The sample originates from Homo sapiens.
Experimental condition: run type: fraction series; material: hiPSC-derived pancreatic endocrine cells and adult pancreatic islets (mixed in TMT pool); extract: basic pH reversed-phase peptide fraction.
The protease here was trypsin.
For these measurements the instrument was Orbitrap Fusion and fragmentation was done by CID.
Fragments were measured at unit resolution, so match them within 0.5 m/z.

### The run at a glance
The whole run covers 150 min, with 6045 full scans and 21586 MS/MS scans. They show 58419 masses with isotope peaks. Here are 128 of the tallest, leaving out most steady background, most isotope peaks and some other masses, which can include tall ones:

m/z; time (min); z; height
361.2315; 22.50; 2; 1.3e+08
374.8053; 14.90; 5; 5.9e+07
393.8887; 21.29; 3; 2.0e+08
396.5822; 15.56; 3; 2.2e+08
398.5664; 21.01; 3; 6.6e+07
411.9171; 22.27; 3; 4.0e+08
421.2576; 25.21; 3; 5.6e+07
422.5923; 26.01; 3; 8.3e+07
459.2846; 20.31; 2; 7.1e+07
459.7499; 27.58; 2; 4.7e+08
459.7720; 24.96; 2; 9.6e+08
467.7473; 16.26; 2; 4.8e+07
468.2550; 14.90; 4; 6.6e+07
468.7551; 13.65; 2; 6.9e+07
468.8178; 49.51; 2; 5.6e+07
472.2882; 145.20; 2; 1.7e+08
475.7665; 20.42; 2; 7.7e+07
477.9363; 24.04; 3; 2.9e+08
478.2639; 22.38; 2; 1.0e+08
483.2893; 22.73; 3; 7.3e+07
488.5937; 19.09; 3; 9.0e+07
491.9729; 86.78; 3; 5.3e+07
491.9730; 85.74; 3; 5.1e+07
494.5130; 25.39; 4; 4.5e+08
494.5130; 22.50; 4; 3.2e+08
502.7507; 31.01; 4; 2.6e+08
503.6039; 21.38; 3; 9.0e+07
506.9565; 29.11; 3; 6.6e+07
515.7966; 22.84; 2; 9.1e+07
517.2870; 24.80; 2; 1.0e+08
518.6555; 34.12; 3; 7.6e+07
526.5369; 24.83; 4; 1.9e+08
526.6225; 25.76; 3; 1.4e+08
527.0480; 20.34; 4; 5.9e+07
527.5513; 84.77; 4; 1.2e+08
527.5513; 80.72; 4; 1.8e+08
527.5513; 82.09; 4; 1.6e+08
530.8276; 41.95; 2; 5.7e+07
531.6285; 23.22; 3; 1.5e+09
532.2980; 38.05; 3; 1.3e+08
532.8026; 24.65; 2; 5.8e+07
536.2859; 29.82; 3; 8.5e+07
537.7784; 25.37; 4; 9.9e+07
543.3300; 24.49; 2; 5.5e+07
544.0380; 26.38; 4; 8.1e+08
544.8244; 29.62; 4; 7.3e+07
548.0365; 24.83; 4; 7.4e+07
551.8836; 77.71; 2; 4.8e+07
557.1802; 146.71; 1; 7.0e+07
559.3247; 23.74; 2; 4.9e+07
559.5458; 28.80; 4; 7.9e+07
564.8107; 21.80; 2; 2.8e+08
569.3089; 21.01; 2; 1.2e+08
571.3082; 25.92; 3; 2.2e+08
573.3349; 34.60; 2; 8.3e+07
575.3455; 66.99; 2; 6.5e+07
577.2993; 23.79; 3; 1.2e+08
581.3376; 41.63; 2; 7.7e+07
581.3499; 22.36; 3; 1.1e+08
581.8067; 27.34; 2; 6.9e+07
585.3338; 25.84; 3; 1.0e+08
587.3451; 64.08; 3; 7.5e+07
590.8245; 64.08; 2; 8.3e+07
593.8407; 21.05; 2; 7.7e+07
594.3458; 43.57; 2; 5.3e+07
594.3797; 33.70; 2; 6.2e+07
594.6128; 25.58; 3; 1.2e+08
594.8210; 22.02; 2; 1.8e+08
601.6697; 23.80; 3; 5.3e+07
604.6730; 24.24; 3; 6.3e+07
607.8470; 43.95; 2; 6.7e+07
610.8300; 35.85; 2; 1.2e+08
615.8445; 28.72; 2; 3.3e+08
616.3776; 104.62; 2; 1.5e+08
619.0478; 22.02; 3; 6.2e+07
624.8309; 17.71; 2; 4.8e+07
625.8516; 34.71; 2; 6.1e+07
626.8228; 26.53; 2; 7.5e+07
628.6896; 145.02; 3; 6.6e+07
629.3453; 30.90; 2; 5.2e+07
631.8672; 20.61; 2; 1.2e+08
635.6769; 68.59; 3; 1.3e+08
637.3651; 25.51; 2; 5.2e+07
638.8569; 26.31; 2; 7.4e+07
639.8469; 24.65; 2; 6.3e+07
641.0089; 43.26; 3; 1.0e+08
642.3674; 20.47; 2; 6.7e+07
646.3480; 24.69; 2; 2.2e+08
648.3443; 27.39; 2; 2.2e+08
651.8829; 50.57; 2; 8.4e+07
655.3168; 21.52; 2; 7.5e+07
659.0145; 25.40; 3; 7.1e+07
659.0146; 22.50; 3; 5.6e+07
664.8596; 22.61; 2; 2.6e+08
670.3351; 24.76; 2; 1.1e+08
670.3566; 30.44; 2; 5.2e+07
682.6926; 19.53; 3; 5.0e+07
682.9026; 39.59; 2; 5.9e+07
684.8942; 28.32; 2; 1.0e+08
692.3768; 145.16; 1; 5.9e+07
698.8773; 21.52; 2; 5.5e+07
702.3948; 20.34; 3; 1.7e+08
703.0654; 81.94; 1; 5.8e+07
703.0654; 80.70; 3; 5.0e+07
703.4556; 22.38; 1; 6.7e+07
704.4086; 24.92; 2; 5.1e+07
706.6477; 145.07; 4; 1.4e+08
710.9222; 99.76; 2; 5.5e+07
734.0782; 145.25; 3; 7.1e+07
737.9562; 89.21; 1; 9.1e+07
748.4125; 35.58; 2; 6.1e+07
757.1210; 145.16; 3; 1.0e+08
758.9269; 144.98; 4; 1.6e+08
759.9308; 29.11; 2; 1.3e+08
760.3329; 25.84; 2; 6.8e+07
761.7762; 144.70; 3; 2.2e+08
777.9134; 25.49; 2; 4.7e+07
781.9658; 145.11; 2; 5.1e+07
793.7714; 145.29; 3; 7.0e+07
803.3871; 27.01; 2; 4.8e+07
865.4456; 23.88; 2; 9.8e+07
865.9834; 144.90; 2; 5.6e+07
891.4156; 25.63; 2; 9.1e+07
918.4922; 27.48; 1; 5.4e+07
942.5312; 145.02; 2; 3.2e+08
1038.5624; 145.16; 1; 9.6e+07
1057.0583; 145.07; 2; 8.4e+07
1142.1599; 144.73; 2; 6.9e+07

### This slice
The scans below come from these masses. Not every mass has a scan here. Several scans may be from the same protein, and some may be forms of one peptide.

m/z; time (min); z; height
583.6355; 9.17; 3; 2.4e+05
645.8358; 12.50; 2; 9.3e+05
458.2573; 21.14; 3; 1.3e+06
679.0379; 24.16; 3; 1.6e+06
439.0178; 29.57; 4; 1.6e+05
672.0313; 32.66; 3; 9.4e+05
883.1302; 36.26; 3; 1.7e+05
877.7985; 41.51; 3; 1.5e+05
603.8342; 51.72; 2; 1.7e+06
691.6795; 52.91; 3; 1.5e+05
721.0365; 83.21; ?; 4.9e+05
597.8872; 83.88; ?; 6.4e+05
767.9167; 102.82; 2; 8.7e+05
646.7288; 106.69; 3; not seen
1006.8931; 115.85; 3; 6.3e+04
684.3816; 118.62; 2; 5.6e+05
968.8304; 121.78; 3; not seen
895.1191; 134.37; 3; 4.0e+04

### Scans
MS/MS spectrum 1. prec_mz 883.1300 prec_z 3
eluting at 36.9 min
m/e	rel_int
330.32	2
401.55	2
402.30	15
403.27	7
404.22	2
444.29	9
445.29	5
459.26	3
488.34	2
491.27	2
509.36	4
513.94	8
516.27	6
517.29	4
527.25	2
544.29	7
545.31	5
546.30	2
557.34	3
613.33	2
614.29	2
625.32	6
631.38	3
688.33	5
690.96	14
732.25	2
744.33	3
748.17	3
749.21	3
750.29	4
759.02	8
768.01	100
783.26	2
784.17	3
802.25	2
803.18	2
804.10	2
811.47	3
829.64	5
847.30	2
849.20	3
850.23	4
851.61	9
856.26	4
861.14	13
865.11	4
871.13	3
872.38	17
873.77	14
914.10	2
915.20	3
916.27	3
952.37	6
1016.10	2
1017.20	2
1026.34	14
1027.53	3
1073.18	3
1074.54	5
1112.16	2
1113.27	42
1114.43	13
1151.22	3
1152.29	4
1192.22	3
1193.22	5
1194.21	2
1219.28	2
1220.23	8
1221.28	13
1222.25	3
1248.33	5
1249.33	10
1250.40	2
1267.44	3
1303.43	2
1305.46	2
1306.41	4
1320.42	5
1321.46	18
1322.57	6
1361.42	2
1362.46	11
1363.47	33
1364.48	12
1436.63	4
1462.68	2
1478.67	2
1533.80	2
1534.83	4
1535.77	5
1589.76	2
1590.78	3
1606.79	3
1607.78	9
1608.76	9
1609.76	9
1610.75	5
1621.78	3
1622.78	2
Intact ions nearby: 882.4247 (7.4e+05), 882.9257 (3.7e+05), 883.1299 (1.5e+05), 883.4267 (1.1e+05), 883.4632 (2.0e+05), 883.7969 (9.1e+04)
Proposed sequence: (tmt)-GETGAVGAP(ox)GAPGPP(ox)GSP(ox)GPAGPTGK(tmt), unlikely, 30%; (tmt)-GETGAVGAP(ox)GAP(ox)GPPGSP(ox)GPAGPTGK(tmt), unlikely, 5%
Too few site-determining ions to place the modification firmly.
Source protein: Collagen alpha-1(II) chain (COL2A1, P02458), if the peptide is right
Peak identities for the first candidate:
  768.01 y15^2 or b16^2
  1113.27 y10 or b11
  1363.47 y13-NH3
  872.38 b8
  1026.34 y9
  690.96 y13^2
  1362.46 y13-H2O
  1249.33 b13-H2O
  513.94 y9^2
  952.37 y20^2
  688.33 y5
  856.26 y7
  1027.53 y9 iso1
  744.33 b6
  1267.44 b13
  1250.40 b13-H2O iso1

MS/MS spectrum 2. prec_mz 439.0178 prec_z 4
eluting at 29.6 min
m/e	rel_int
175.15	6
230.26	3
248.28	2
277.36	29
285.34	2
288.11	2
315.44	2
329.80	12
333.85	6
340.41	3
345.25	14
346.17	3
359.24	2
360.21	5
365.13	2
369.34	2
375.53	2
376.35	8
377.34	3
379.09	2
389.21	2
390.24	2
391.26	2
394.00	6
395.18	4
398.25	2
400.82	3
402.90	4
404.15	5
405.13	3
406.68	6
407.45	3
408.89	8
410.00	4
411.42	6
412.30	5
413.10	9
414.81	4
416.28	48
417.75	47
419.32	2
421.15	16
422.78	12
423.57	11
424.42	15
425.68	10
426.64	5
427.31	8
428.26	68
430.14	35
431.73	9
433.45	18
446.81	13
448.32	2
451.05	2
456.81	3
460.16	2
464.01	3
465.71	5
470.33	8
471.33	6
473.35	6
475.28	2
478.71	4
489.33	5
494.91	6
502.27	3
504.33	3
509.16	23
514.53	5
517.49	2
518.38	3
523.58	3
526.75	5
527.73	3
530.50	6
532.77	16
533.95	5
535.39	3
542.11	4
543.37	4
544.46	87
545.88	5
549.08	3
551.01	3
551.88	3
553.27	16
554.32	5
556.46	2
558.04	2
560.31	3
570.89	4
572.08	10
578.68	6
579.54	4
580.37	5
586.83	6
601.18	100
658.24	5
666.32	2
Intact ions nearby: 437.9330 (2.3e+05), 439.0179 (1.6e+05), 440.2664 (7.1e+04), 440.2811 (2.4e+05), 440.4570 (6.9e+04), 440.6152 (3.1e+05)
Proposed sequence: (tmt)-AK(tmt)AESAALHAGLR, confident, 99%
Source protein: Transforming acidic coiled-coil-containing protein 1 (TACC1, O75410)
Peak identities:
  601.18 b8^2
  544.46 b7^2
  416.28 y4
  430.14 b4^2
  277.36 y5^2
  509.16 b6^2
  553.27 y5
  345.25 y3
  446.81 b9^3
  329.80 b2^2
  175.15 y1
  554.32 y5 iso1

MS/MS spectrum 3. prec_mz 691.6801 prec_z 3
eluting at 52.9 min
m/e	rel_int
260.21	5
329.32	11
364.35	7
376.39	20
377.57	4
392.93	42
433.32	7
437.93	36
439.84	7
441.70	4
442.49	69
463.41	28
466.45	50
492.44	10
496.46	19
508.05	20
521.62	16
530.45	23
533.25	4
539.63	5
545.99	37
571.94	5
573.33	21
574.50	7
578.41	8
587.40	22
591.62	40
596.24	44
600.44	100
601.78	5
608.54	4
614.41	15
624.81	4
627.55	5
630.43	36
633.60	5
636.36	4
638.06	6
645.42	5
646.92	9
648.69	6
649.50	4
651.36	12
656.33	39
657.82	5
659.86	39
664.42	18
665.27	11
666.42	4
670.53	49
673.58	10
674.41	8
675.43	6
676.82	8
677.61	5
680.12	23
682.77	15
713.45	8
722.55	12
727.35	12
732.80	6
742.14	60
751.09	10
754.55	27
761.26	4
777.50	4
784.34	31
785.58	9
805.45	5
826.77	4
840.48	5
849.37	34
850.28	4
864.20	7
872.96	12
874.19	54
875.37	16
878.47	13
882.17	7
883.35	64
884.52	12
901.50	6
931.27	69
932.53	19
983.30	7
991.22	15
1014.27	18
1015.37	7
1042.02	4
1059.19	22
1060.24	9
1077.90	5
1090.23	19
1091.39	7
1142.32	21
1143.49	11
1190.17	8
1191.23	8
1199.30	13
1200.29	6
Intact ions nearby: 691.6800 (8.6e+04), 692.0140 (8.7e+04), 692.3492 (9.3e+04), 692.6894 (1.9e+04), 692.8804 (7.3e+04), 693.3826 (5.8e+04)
Proposed sequence: (tmt)-AGGAQLGVMQGPM(ox)GPM(ox)GPR, confident, 99%
Source protein: Collagen alpha-1(II) chain (COL2A1, P02458)
Peak identities:
  600.44 b11^2
  931.27 y9
  883.35 b8
  874.19 y8
  466.45 y9^2
  596.24 y11^2 or b5-H2O
  630.43 y6
  784.34 b7
  530.45 y10^2
  1059.19 y10
  1142.32 b10
  573.33 y5
  508.05 b9^2
  1014.27 b9
  875.37 y8 iso1
  1199.30 b11
  722.55 b13^2
  727.35 b6
  872.96 b16^2
  884.52 b8 iso1
  1143.49 b10 iso1
  673.58 y13^2
  751.09 b14^2
  1060.24 y10 iso1
  574.50 y5 iso1
  1015.37 b9 iso1
  1200.29 b11 iso1
  648.69 b12^2
  901.50 b17^2
  645.42 y12^2

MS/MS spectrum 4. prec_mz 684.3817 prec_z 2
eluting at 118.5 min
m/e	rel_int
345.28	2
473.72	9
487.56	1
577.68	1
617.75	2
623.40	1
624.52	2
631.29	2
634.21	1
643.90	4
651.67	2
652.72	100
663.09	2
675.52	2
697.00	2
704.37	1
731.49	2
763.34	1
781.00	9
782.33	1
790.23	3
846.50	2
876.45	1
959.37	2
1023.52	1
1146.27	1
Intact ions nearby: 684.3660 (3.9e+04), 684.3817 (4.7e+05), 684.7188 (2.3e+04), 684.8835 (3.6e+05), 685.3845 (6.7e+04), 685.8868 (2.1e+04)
Proposed sequence: (tmt)-DM(ox)ILQFISR, probable, 90%
Source protein: Dynamin-2 (DNM2, P50570)
Peak identities:
  675.52 precursor-H2O^2

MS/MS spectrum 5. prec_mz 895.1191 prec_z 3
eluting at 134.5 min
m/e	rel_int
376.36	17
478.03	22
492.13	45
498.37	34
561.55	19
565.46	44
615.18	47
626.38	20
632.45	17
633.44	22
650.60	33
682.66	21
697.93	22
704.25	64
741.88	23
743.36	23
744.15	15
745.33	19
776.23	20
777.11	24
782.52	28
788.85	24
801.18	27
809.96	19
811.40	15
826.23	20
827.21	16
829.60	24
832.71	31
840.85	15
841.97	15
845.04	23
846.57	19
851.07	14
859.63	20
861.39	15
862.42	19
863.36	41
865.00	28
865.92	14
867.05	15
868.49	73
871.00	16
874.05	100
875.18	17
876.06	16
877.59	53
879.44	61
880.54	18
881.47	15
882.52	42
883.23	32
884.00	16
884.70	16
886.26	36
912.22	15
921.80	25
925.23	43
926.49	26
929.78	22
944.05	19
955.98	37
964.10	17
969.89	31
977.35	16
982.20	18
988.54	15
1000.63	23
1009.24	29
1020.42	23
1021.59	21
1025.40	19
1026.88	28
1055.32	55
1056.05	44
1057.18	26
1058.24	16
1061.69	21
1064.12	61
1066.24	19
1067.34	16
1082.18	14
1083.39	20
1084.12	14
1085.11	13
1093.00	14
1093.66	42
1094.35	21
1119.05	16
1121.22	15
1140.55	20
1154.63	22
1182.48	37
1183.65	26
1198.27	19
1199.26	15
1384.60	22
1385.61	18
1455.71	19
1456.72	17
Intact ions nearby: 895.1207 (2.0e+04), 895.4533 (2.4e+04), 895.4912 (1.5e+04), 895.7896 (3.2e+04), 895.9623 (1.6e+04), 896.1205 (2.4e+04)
Proposed sequence: (tmt)-M(ox)TFYGHFVAGEDQESIQPLLR, confident, 99%
Source protein: Proline dehydrogenase 1, mitochondrial (PRODH, O43272)
Peak identities:
  615.18 b8^2
  492.13 b6^2
  565.46 b7^2
  1093.66 b17^2
  498.37 y4
  650.60 b9^2
  865.00 b13^2
  801.18 b12^2
  743.36 b11^2
  1384.60 y12
  626.38 y5
  1455.71 y13
  1385.61 y12 iso1
  1456.72 y13 iso1

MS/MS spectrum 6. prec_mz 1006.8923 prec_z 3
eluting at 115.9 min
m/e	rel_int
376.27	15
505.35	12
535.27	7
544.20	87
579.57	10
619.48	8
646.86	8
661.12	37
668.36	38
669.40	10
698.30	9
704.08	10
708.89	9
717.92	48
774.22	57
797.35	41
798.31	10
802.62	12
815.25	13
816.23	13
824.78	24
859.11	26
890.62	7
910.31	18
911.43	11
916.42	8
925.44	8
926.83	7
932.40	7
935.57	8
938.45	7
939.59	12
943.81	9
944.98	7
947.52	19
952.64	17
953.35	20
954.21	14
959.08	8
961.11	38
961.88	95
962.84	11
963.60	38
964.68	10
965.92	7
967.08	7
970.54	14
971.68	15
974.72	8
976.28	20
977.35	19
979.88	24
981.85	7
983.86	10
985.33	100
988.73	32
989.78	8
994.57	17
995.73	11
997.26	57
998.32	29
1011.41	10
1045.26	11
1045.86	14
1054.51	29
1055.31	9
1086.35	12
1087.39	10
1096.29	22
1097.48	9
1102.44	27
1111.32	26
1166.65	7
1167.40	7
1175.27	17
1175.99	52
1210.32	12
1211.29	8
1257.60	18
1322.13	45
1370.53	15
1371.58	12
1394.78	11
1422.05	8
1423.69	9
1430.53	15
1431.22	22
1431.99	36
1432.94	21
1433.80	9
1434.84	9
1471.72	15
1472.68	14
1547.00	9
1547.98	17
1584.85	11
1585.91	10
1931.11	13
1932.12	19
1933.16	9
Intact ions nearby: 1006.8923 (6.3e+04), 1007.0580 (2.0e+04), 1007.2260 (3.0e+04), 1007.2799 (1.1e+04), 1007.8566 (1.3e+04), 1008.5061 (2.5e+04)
Proposed sequence: (tmt)-K(tmt)RVEDAYILTC(cam)NVSLEYEK(tmt) isolated at M+1, probable, 85%; (tmt)-K(tmt)RVEDAYILTC(cam)N(deam)VSLEYEK(tmt), unlikely, 15%
The extra dalton could be deamidation or an isotope peak.
Source protein: T-complex protein 1 subunit zeta (CCT6A, P40227)
Peak identities for the first candidate:
  961.88 b12^2
  544.20 b5^2 or b10-H2O^3
  997.26 y6
  774.22 b9^2
  1175.99 b16^2
  717.92 b8^2
  1322.13 b18^2
  797.35 y4
  668.36 y3
  661.12 b7^2
  1054.51 b14^2
  998.32 y6 iso1
  1111.32 b15^2
  824.78 b10^2
  1096.29 y7
  910.31 y5
  1471.72 y10
  376.27 y1
  1370.53 y9
  971.68 b4
  1472.68 y10 iso1
  505.35 y2
  1086.35 b5
  1371.58 y9 iso1
  1210.32 y8
  1584.85 y11
  911.43 y5 iso1
  798.31 y4 iso1
  669.40 y3 iso1
  1087.39 b5 iso1
  1585.91 y11 iso1
  1011.41 b13^2
  1097.48 y7 iso1
  1211.29 y8 iso1
  1166.65 b16-H2O^2

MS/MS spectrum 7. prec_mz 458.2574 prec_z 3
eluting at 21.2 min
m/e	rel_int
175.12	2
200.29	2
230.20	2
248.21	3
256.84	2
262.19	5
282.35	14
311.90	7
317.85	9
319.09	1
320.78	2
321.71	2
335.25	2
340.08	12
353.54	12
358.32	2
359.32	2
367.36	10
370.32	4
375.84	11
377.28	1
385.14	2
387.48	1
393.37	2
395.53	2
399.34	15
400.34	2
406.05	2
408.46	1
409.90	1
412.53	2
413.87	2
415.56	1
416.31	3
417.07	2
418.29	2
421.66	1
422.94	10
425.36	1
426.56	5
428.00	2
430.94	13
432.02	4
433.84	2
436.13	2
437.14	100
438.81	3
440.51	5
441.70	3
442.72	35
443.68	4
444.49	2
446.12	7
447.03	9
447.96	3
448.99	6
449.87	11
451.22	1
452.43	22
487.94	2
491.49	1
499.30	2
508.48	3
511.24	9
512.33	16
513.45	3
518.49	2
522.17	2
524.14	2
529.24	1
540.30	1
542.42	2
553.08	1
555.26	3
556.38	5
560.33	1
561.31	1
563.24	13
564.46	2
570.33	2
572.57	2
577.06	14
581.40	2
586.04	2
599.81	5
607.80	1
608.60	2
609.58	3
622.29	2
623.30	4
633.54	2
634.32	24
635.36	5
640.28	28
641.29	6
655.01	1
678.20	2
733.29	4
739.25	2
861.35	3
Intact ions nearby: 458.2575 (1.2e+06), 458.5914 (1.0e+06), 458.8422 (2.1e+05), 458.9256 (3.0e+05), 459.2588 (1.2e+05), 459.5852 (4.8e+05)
Proposed sequence: (tmt)-SVM(ox)AVQLHSR, confident, 99%
Source protein: Lysophosphatidic acid receptor 2 (LPAR2, Q9HBW0)
Peak identities:
  640.28 y5
  634.32 b4
  452.43 precursor-H2O^3
  512.33 y4
  399.34 y3
  282.35 b3^2
  563.24 b3
  367.36 b5^2
  317.85 b4^2
  641.29 y5 iso1
  599.81 b9^2
  556.38 b8^2
  635.36 b4 iso1
  262.19 y2
  370.32 y6^2
  733.29 b5
  416.31 b2
  513.45 y4 iso1
  861.35 b6
  320.78 y5^2
  400.34 y3 iso1

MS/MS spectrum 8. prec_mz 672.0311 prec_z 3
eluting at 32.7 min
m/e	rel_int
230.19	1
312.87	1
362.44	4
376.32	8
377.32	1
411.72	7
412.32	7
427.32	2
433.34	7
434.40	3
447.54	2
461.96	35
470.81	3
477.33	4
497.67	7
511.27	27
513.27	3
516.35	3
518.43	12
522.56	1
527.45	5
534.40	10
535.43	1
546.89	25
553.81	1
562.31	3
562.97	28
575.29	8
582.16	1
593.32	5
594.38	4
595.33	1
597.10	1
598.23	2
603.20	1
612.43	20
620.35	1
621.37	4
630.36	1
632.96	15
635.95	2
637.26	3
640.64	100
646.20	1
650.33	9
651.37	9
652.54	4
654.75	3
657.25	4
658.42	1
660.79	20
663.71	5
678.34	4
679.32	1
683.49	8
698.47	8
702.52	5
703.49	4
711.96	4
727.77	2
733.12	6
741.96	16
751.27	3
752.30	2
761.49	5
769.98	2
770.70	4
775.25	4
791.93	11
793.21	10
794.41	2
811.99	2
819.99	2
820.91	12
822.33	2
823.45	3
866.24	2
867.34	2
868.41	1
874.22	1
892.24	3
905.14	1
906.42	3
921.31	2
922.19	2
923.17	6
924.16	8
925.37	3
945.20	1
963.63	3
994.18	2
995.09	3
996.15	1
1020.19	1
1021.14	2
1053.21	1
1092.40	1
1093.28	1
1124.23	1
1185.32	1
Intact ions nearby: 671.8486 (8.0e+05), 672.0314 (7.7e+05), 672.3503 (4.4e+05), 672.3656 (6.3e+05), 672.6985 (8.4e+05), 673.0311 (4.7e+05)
Proposed sequence: (tmt)-EHQVVVVAGDTGC(cam)GK(tmt), confident, 99%
Source protein: Probable ATP-dependent RNA helicase DHX34 (DHX34, Q14147)
Peak identities:
  511.27 b7^2
  650.33 y4
  433.34 y2
  593.32 y3
  434.40 y2 iso1

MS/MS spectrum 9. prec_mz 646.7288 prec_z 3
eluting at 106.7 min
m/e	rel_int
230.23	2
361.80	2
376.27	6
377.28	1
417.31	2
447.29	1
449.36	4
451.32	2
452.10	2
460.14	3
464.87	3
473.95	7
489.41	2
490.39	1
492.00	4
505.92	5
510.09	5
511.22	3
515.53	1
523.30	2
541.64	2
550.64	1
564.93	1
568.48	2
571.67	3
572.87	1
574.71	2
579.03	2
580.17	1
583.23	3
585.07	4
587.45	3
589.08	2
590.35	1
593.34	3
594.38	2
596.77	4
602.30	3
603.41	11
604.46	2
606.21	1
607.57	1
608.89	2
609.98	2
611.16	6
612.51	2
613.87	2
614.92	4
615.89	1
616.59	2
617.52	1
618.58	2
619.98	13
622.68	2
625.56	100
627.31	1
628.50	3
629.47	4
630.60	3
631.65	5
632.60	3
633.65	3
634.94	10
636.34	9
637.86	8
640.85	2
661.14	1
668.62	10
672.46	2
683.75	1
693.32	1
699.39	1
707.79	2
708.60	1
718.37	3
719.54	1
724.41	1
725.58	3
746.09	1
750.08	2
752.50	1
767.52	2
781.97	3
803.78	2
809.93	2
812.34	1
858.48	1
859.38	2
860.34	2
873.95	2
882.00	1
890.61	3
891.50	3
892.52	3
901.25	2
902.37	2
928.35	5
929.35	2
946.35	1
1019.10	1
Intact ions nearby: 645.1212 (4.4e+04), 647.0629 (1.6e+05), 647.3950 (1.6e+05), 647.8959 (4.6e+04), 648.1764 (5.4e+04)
Proposed sequence: (tmt)-K(tmt)YM(ox)LPLDNLK(tmt), probable, 90%
Source protein: Dynamin-2 (DNM2, P50570) (or a close relative)
Peak identities:
  603.41 y3
  668.62 b7^2
  376.27 y1
  718.37 y4
  781.97 b9^2
  725.58 b8^2
  464.87 y6^2
  587.45 b1
  489.41 y2
  604.46 y3 iso1
  719.54 y4 iso1
  377.28 y1 iso1

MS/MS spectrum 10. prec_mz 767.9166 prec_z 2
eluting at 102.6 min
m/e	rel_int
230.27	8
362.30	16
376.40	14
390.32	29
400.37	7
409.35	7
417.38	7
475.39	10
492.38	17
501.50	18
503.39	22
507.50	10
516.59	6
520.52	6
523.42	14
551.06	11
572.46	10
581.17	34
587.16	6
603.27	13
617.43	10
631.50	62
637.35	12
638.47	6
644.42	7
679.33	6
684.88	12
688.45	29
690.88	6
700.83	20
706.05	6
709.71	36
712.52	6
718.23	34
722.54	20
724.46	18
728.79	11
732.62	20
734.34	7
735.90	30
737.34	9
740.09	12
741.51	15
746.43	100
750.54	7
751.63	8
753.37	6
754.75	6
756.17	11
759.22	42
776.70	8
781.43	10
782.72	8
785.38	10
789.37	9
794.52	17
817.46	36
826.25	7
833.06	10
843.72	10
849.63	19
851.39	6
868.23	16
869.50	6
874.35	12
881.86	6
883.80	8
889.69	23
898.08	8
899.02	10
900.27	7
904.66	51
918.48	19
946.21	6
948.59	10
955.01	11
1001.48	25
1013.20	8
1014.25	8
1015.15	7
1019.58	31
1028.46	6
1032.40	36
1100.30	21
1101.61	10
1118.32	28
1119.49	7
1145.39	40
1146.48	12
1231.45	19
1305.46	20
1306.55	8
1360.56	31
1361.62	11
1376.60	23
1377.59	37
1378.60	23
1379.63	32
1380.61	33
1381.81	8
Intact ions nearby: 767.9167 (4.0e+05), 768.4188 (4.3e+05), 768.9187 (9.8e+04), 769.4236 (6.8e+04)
Proposed sequence: (tmt)-C(cam)LQWTTVIER, confident, 99%
Source protein: RAC-beta serine/threonine-protein kinase (AKT2, P31751) (or a close relative)
Peak identities:
  631.50 b3
  904.66 y7
  759.22 precursor-H2O^2
  1145.39 y9
  817.46 b4
  1032.40 y8
  718.23 y6
  1360.56 b9
  1019.58 b6
  390.32 b1
  1001.48 b6-H2O
  503.39 b2
  918.48 b5
  362.30 a1
  603.27 a3
  1146.48 y9 iso1
  1361.62 b9 iso1
  475.39 a2
  617.43 y5
  1101.61 b7-NH3
  789.37 a4
  417.38 y3
  400.37 y3-NH3

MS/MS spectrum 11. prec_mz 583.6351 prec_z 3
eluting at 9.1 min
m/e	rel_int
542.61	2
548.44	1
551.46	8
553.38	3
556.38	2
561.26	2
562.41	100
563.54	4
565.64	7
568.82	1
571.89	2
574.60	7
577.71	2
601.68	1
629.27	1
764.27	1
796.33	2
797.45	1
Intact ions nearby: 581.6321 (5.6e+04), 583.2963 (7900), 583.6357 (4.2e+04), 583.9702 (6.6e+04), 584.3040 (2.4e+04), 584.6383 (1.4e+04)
Proposed sequence: no confident match

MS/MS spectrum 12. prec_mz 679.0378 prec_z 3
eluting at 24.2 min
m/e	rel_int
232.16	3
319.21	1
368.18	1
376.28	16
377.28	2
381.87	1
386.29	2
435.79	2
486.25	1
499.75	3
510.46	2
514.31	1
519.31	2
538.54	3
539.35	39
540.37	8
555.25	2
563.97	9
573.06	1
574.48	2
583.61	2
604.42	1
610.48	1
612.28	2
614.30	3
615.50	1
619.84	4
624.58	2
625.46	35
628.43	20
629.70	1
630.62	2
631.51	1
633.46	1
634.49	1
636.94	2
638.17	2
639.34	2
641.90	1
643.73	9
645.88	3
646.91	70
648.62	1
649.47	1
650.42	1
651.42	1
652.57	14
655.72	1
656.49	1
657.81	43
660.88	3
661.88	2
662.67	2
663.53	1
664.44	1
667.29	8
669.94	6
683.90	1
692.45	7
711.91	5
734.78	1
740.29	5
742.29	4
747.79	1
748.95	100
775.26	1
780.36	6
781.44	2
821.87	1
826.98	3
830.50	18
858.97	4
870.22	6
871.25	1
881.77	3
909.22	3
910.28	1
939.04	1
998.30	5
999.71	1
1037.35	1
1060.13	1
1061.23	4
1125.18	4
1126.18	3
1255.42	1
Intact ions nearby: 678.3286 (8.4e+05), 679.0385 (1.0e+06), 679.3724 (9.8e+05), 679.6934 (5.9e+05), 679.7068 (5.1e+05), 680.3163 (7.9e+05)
Proposed sequence: (tmt)-QQQQQQQEQLYK(tmt), confident, 99%
Source protein: Protein PRRC2B (PRRC2B, Q5JSZ5)
Peak identities:
  748.95 b10^2
  646.91 y8^2
  539.35 y2
  628.43 b8^2
  830.50 b11^2 or y11-H2O^2
  376.28 y1
  652.57 y3
  563.97 b7^2
  540.37 y2 iso1
  692.45 b9^2
  780.36 y4
  870.22 b5
  998.30 b6
  742.29 b4
  499.75 b6^2
  614.30 b3
  377.28 y1 iso1
  781.44 y4 iso1
  871.25 b5 iso1

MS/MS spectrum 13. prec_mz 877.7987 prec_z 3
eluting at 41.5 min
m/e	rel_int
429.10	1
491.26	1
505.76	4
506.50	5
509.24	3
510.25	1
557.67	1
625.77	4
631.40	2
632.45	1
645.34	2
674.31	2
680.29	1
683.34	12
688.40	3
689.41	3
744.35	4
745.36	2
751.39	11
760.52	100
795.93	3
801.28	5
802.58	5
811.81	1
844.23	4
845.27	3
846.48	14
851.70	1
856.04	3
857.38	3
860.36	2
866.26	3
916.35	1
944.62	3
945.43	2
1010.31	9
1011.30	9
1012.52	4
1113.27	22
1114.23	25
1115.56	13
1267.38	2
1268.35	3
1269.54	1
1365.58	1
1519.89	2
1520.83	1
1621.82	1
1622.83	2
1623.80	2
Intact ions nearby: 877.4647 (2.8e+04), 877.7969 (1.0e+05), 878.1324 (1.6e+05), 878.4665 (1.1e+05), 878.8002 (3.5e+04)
Proposed sequence: (tmt)-GETGAVGAP(ox)GAPGPP(ox)GSPGPAGPTGK(tmt), unlikely, 25%; (tmt)-GETGAVGAP(ox)GAP(ox)GPPGSPGPAGPTGK(tmt), unlikely, 5%
Too few site-determining ions to place the modification firmly.
Source protein: Collagen alpha-1(II) chain (COL2A1, P02458), if the peptide is right
Peak identities for the first candidate:
  1113.27 b11
  683.34 y13^2 or b14^2
  751.39 y15-NH3^2 or y15-H2O^2
  1010.31 y9
  801.28 b7
  844.23 a8
  744.35 b6
  505.76 y9^2
  688.40 y5
  944.62 y20^2
  745.36 b6 iso1
  631.40 y4
  645.34 b5
  632.45 y4 iso1

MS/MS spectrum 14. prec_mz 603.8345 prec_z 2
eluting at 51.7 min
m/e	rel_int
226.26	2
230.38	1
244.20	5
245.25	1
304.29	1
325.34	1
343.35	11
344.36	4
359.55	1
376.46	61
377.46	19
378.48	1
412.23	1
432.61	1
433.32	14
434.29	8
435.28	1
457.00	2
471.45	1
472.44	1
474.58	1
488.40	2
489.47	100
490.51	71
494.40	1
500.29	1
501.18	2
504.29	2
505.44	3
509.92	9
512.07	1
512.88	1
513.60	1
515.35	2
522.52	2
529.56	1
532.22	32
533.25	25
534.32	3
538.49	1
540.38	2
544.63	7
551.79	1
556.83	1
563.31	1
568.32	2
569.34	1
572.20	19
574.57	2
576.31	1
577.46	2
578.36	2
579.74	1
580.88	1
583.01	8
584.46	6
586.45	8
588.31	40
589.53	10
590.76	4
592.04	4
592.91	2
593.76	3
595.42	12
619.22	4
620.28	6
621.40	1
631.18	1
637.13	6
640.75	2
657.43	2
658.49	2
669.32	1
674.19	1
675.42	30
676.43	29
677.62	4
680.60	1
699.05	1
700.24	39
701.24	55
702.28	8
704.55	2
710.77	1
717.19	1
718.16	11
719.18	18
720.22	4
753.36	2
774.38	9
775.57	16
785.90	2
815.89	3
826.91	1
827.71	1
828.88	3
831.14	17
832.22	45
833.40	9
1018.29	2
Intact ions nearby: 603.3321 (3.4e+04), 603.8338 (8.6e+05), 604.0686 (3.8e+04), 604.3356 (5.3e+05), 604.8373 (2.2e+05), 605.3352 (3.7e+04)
Proposed sequence: (ac)-M(ox)NEVSVIK(tmt), confident, 99%
Source protein: RAC-beta serine/threonine-protein kinase (AKT2, P31751)
Peak identities:
  489.47 y2
  376.46 y1
  701.24 b6-NH3
  588.31 y3
  700.24 b6-H2O
  532.22 b4
  675.42 y4
  377.46 y1 iso1
  831.14 b7
  433.32 b3
  718.16 b6
  774.38 y5
  702.28 b6-NH3 iso1
  619.22 b5

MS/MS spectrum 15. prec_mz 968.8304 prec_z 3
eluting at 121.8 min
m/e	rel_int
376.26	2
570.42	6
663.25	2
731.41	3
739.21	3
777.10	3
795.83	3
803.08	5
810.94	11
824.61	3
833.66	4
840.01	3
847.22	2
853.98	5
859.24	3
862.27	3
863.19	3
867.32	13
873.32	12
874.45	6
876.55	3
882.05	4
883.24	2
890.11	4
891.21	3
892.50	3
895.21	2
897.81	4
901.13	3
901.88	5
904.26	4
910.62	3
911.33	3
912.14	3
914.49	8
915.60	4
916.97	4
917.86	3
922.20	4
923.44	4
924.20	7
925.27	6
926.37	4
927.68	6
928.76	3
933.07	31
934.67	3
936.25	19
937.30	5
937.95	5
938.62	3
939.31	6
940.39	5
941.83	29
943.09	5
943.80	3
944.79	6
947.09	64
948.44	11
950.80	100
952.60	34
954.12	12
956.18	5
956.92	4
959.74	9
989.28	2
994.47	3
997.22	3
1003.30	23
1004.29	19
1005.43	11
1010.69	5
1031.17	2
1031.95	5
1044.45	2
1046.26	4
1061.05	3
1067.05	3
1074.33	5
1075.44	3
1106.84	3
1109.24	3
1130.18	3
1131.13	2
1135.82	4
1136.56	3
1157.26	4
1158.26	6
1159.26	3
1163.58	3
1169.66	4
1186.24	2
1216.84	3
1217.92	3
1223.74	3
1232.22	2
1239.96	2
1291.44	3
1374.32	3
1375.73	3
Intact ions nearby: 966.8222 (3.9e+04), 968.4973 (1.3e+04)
Proposed sequence: (tmt)-GFTGLQGLPGPPGPSGDQGASGPAGPSGPR isolated at M+2, possible, 50%
Source protein: Collagen alpha-1(II) chain (COL2A1, P02458), if the peptide is right
Peak identities:
  950.80 y22^2
  947.09 b18^2
  941.83 y22-H2O^2 or y22-NH3^2
  873.32 y20^2 or b7-NH3

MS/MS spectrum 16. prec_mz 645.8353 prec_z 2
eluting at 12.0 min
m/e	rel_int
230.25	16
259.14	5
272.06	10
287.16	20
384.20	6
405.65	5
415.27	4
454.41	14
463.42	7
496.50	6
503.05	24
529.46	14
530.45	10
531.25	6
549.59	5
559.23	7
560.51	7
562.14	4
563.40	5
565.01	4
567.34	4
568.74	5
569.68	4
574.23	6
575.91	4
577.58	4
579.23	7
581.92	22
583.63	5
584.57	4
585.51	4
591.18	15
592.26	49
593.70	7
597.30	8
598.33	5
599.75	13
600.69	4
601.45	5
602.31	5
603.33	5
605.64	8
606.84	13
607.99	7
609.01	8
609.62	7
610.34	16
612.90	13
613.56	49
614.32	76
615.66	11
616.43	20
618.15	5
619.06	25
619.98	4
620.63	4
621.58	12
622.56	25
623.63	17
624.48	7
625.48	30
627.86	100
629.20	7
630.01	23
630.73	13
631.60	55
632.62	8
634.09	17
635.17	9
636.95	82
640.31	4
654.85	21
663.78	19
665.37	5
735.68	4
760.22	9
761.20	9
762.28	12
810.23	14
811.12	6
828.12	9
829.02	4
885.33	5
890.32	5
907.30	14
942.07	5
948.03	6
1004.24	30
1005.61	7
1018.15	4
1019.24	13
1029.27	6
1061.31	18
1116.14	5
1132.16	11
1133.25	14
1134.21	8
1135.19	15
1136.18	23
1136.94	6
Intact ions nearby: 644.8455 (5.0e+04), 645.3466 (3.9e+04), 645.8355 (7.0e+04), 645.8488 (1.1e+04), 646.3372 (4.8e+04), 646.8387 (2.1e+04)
Proposed sequence: (tmt)-GPPPSYGGSSR, confident, 99%
Source protein: RNA-binding motif protein, X chromosome (RBMX, P38159) (or a close relative)
Peak identities:
  636.95 precursor-H2O^2
  1004.24 y10
  503.05 y10^2
  287.16 b1
  907.30 y9
  454.41 y9^2
  810.23 y8
  384.20 b2
  811.12 y8 iso1
  885.33 b7
  665.37 b5
  259.14 a1
  890.32 y9-NH3

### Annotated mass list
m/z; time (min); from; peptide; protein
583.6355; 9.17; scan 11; unknown; -
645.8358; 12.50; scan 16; (tmt)-GPPPSYGGSSR; RBMX (or a close relative)
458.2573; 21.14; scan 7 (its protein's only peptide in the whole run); (tmt)-SVM(ox)AVQLHSR; LPAR2 (rests on one peptide)
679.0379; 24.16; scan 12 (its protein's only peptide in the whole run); (tmt)-QQQQQQQEQLYK(tmt); PRRC2B (rests on one peptide)
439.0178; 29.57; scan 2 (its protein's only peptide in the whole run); (tmt)-AK(tmt)AESAALHAGLR; TACC1 (rests on one peptide)
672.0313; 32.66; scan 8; (tmt)-EHQVVVVAGDTGC(cam)GK(tmt); DHX34
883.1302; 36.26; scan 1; (tmt)-GETGAVGAP(ox)GAPGPP(ox)GSP(ox)GPAGPTGK(tmt) (only a guess); COL2A1, if the peptide is right
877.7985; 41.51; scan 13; (tmt)-GETGAVGAP(ox)GAPGPP(ox)GSPGPAGPTGK(tmt) (only a guess); COL2A1, if the peptide is right
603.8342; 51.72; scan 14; (ac)-M(ox)NEVSVIK(tmt); AKT2
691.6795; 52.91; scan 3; (tmt)-AGGAQLGVMQGPM(ox)GPM(ox)GPR; COL2A1
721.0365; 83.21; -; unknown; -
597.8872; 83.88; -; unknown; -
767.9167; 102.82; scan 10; (tmt)-C(cam)LQWTTVIER; AKT2 (or a close relative)
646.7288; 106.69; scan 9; (tmt)-K(tmt)YM(ox)LPLDNLK(tmt); DNM2 (or a close relative)
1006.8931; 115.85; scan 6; (tmt)-K(tmt)RVEDAYILTC(cam)NVSLEYEK(tmt) isolated at M+1; CCT6A
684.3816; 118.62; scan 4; (tmt)-DM(ox)ILQFISR; DNM2
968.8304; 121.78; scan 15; (tmt)-GFTGLQGLPGPPGPSGDQGASGPAGPSGPR isolated at M+2 (uncertain); COL2A1, if the peptide is right
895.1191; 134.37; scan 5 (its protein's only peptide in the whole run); (tmt)-M(ox)TFYGHFVAGEDQESIQPLLR; PRODH (rests on one peptide)

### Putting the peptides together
- Scans 4 and 9: 2 peptides of Dynamin-2 (DNM2, P50570). These scans cover residues 158-166 and 562-571 of its 870 residues. 1 of the peptides could also come from a close relative.
- Scans 10 and 14: 2 peptides of RAC-beta serine/threonine-protein kinase (AKT2, P31751). These scans cover residues 1-8 and 77-86 of its 481 residues. 1 of the peptides could also come from a close relative.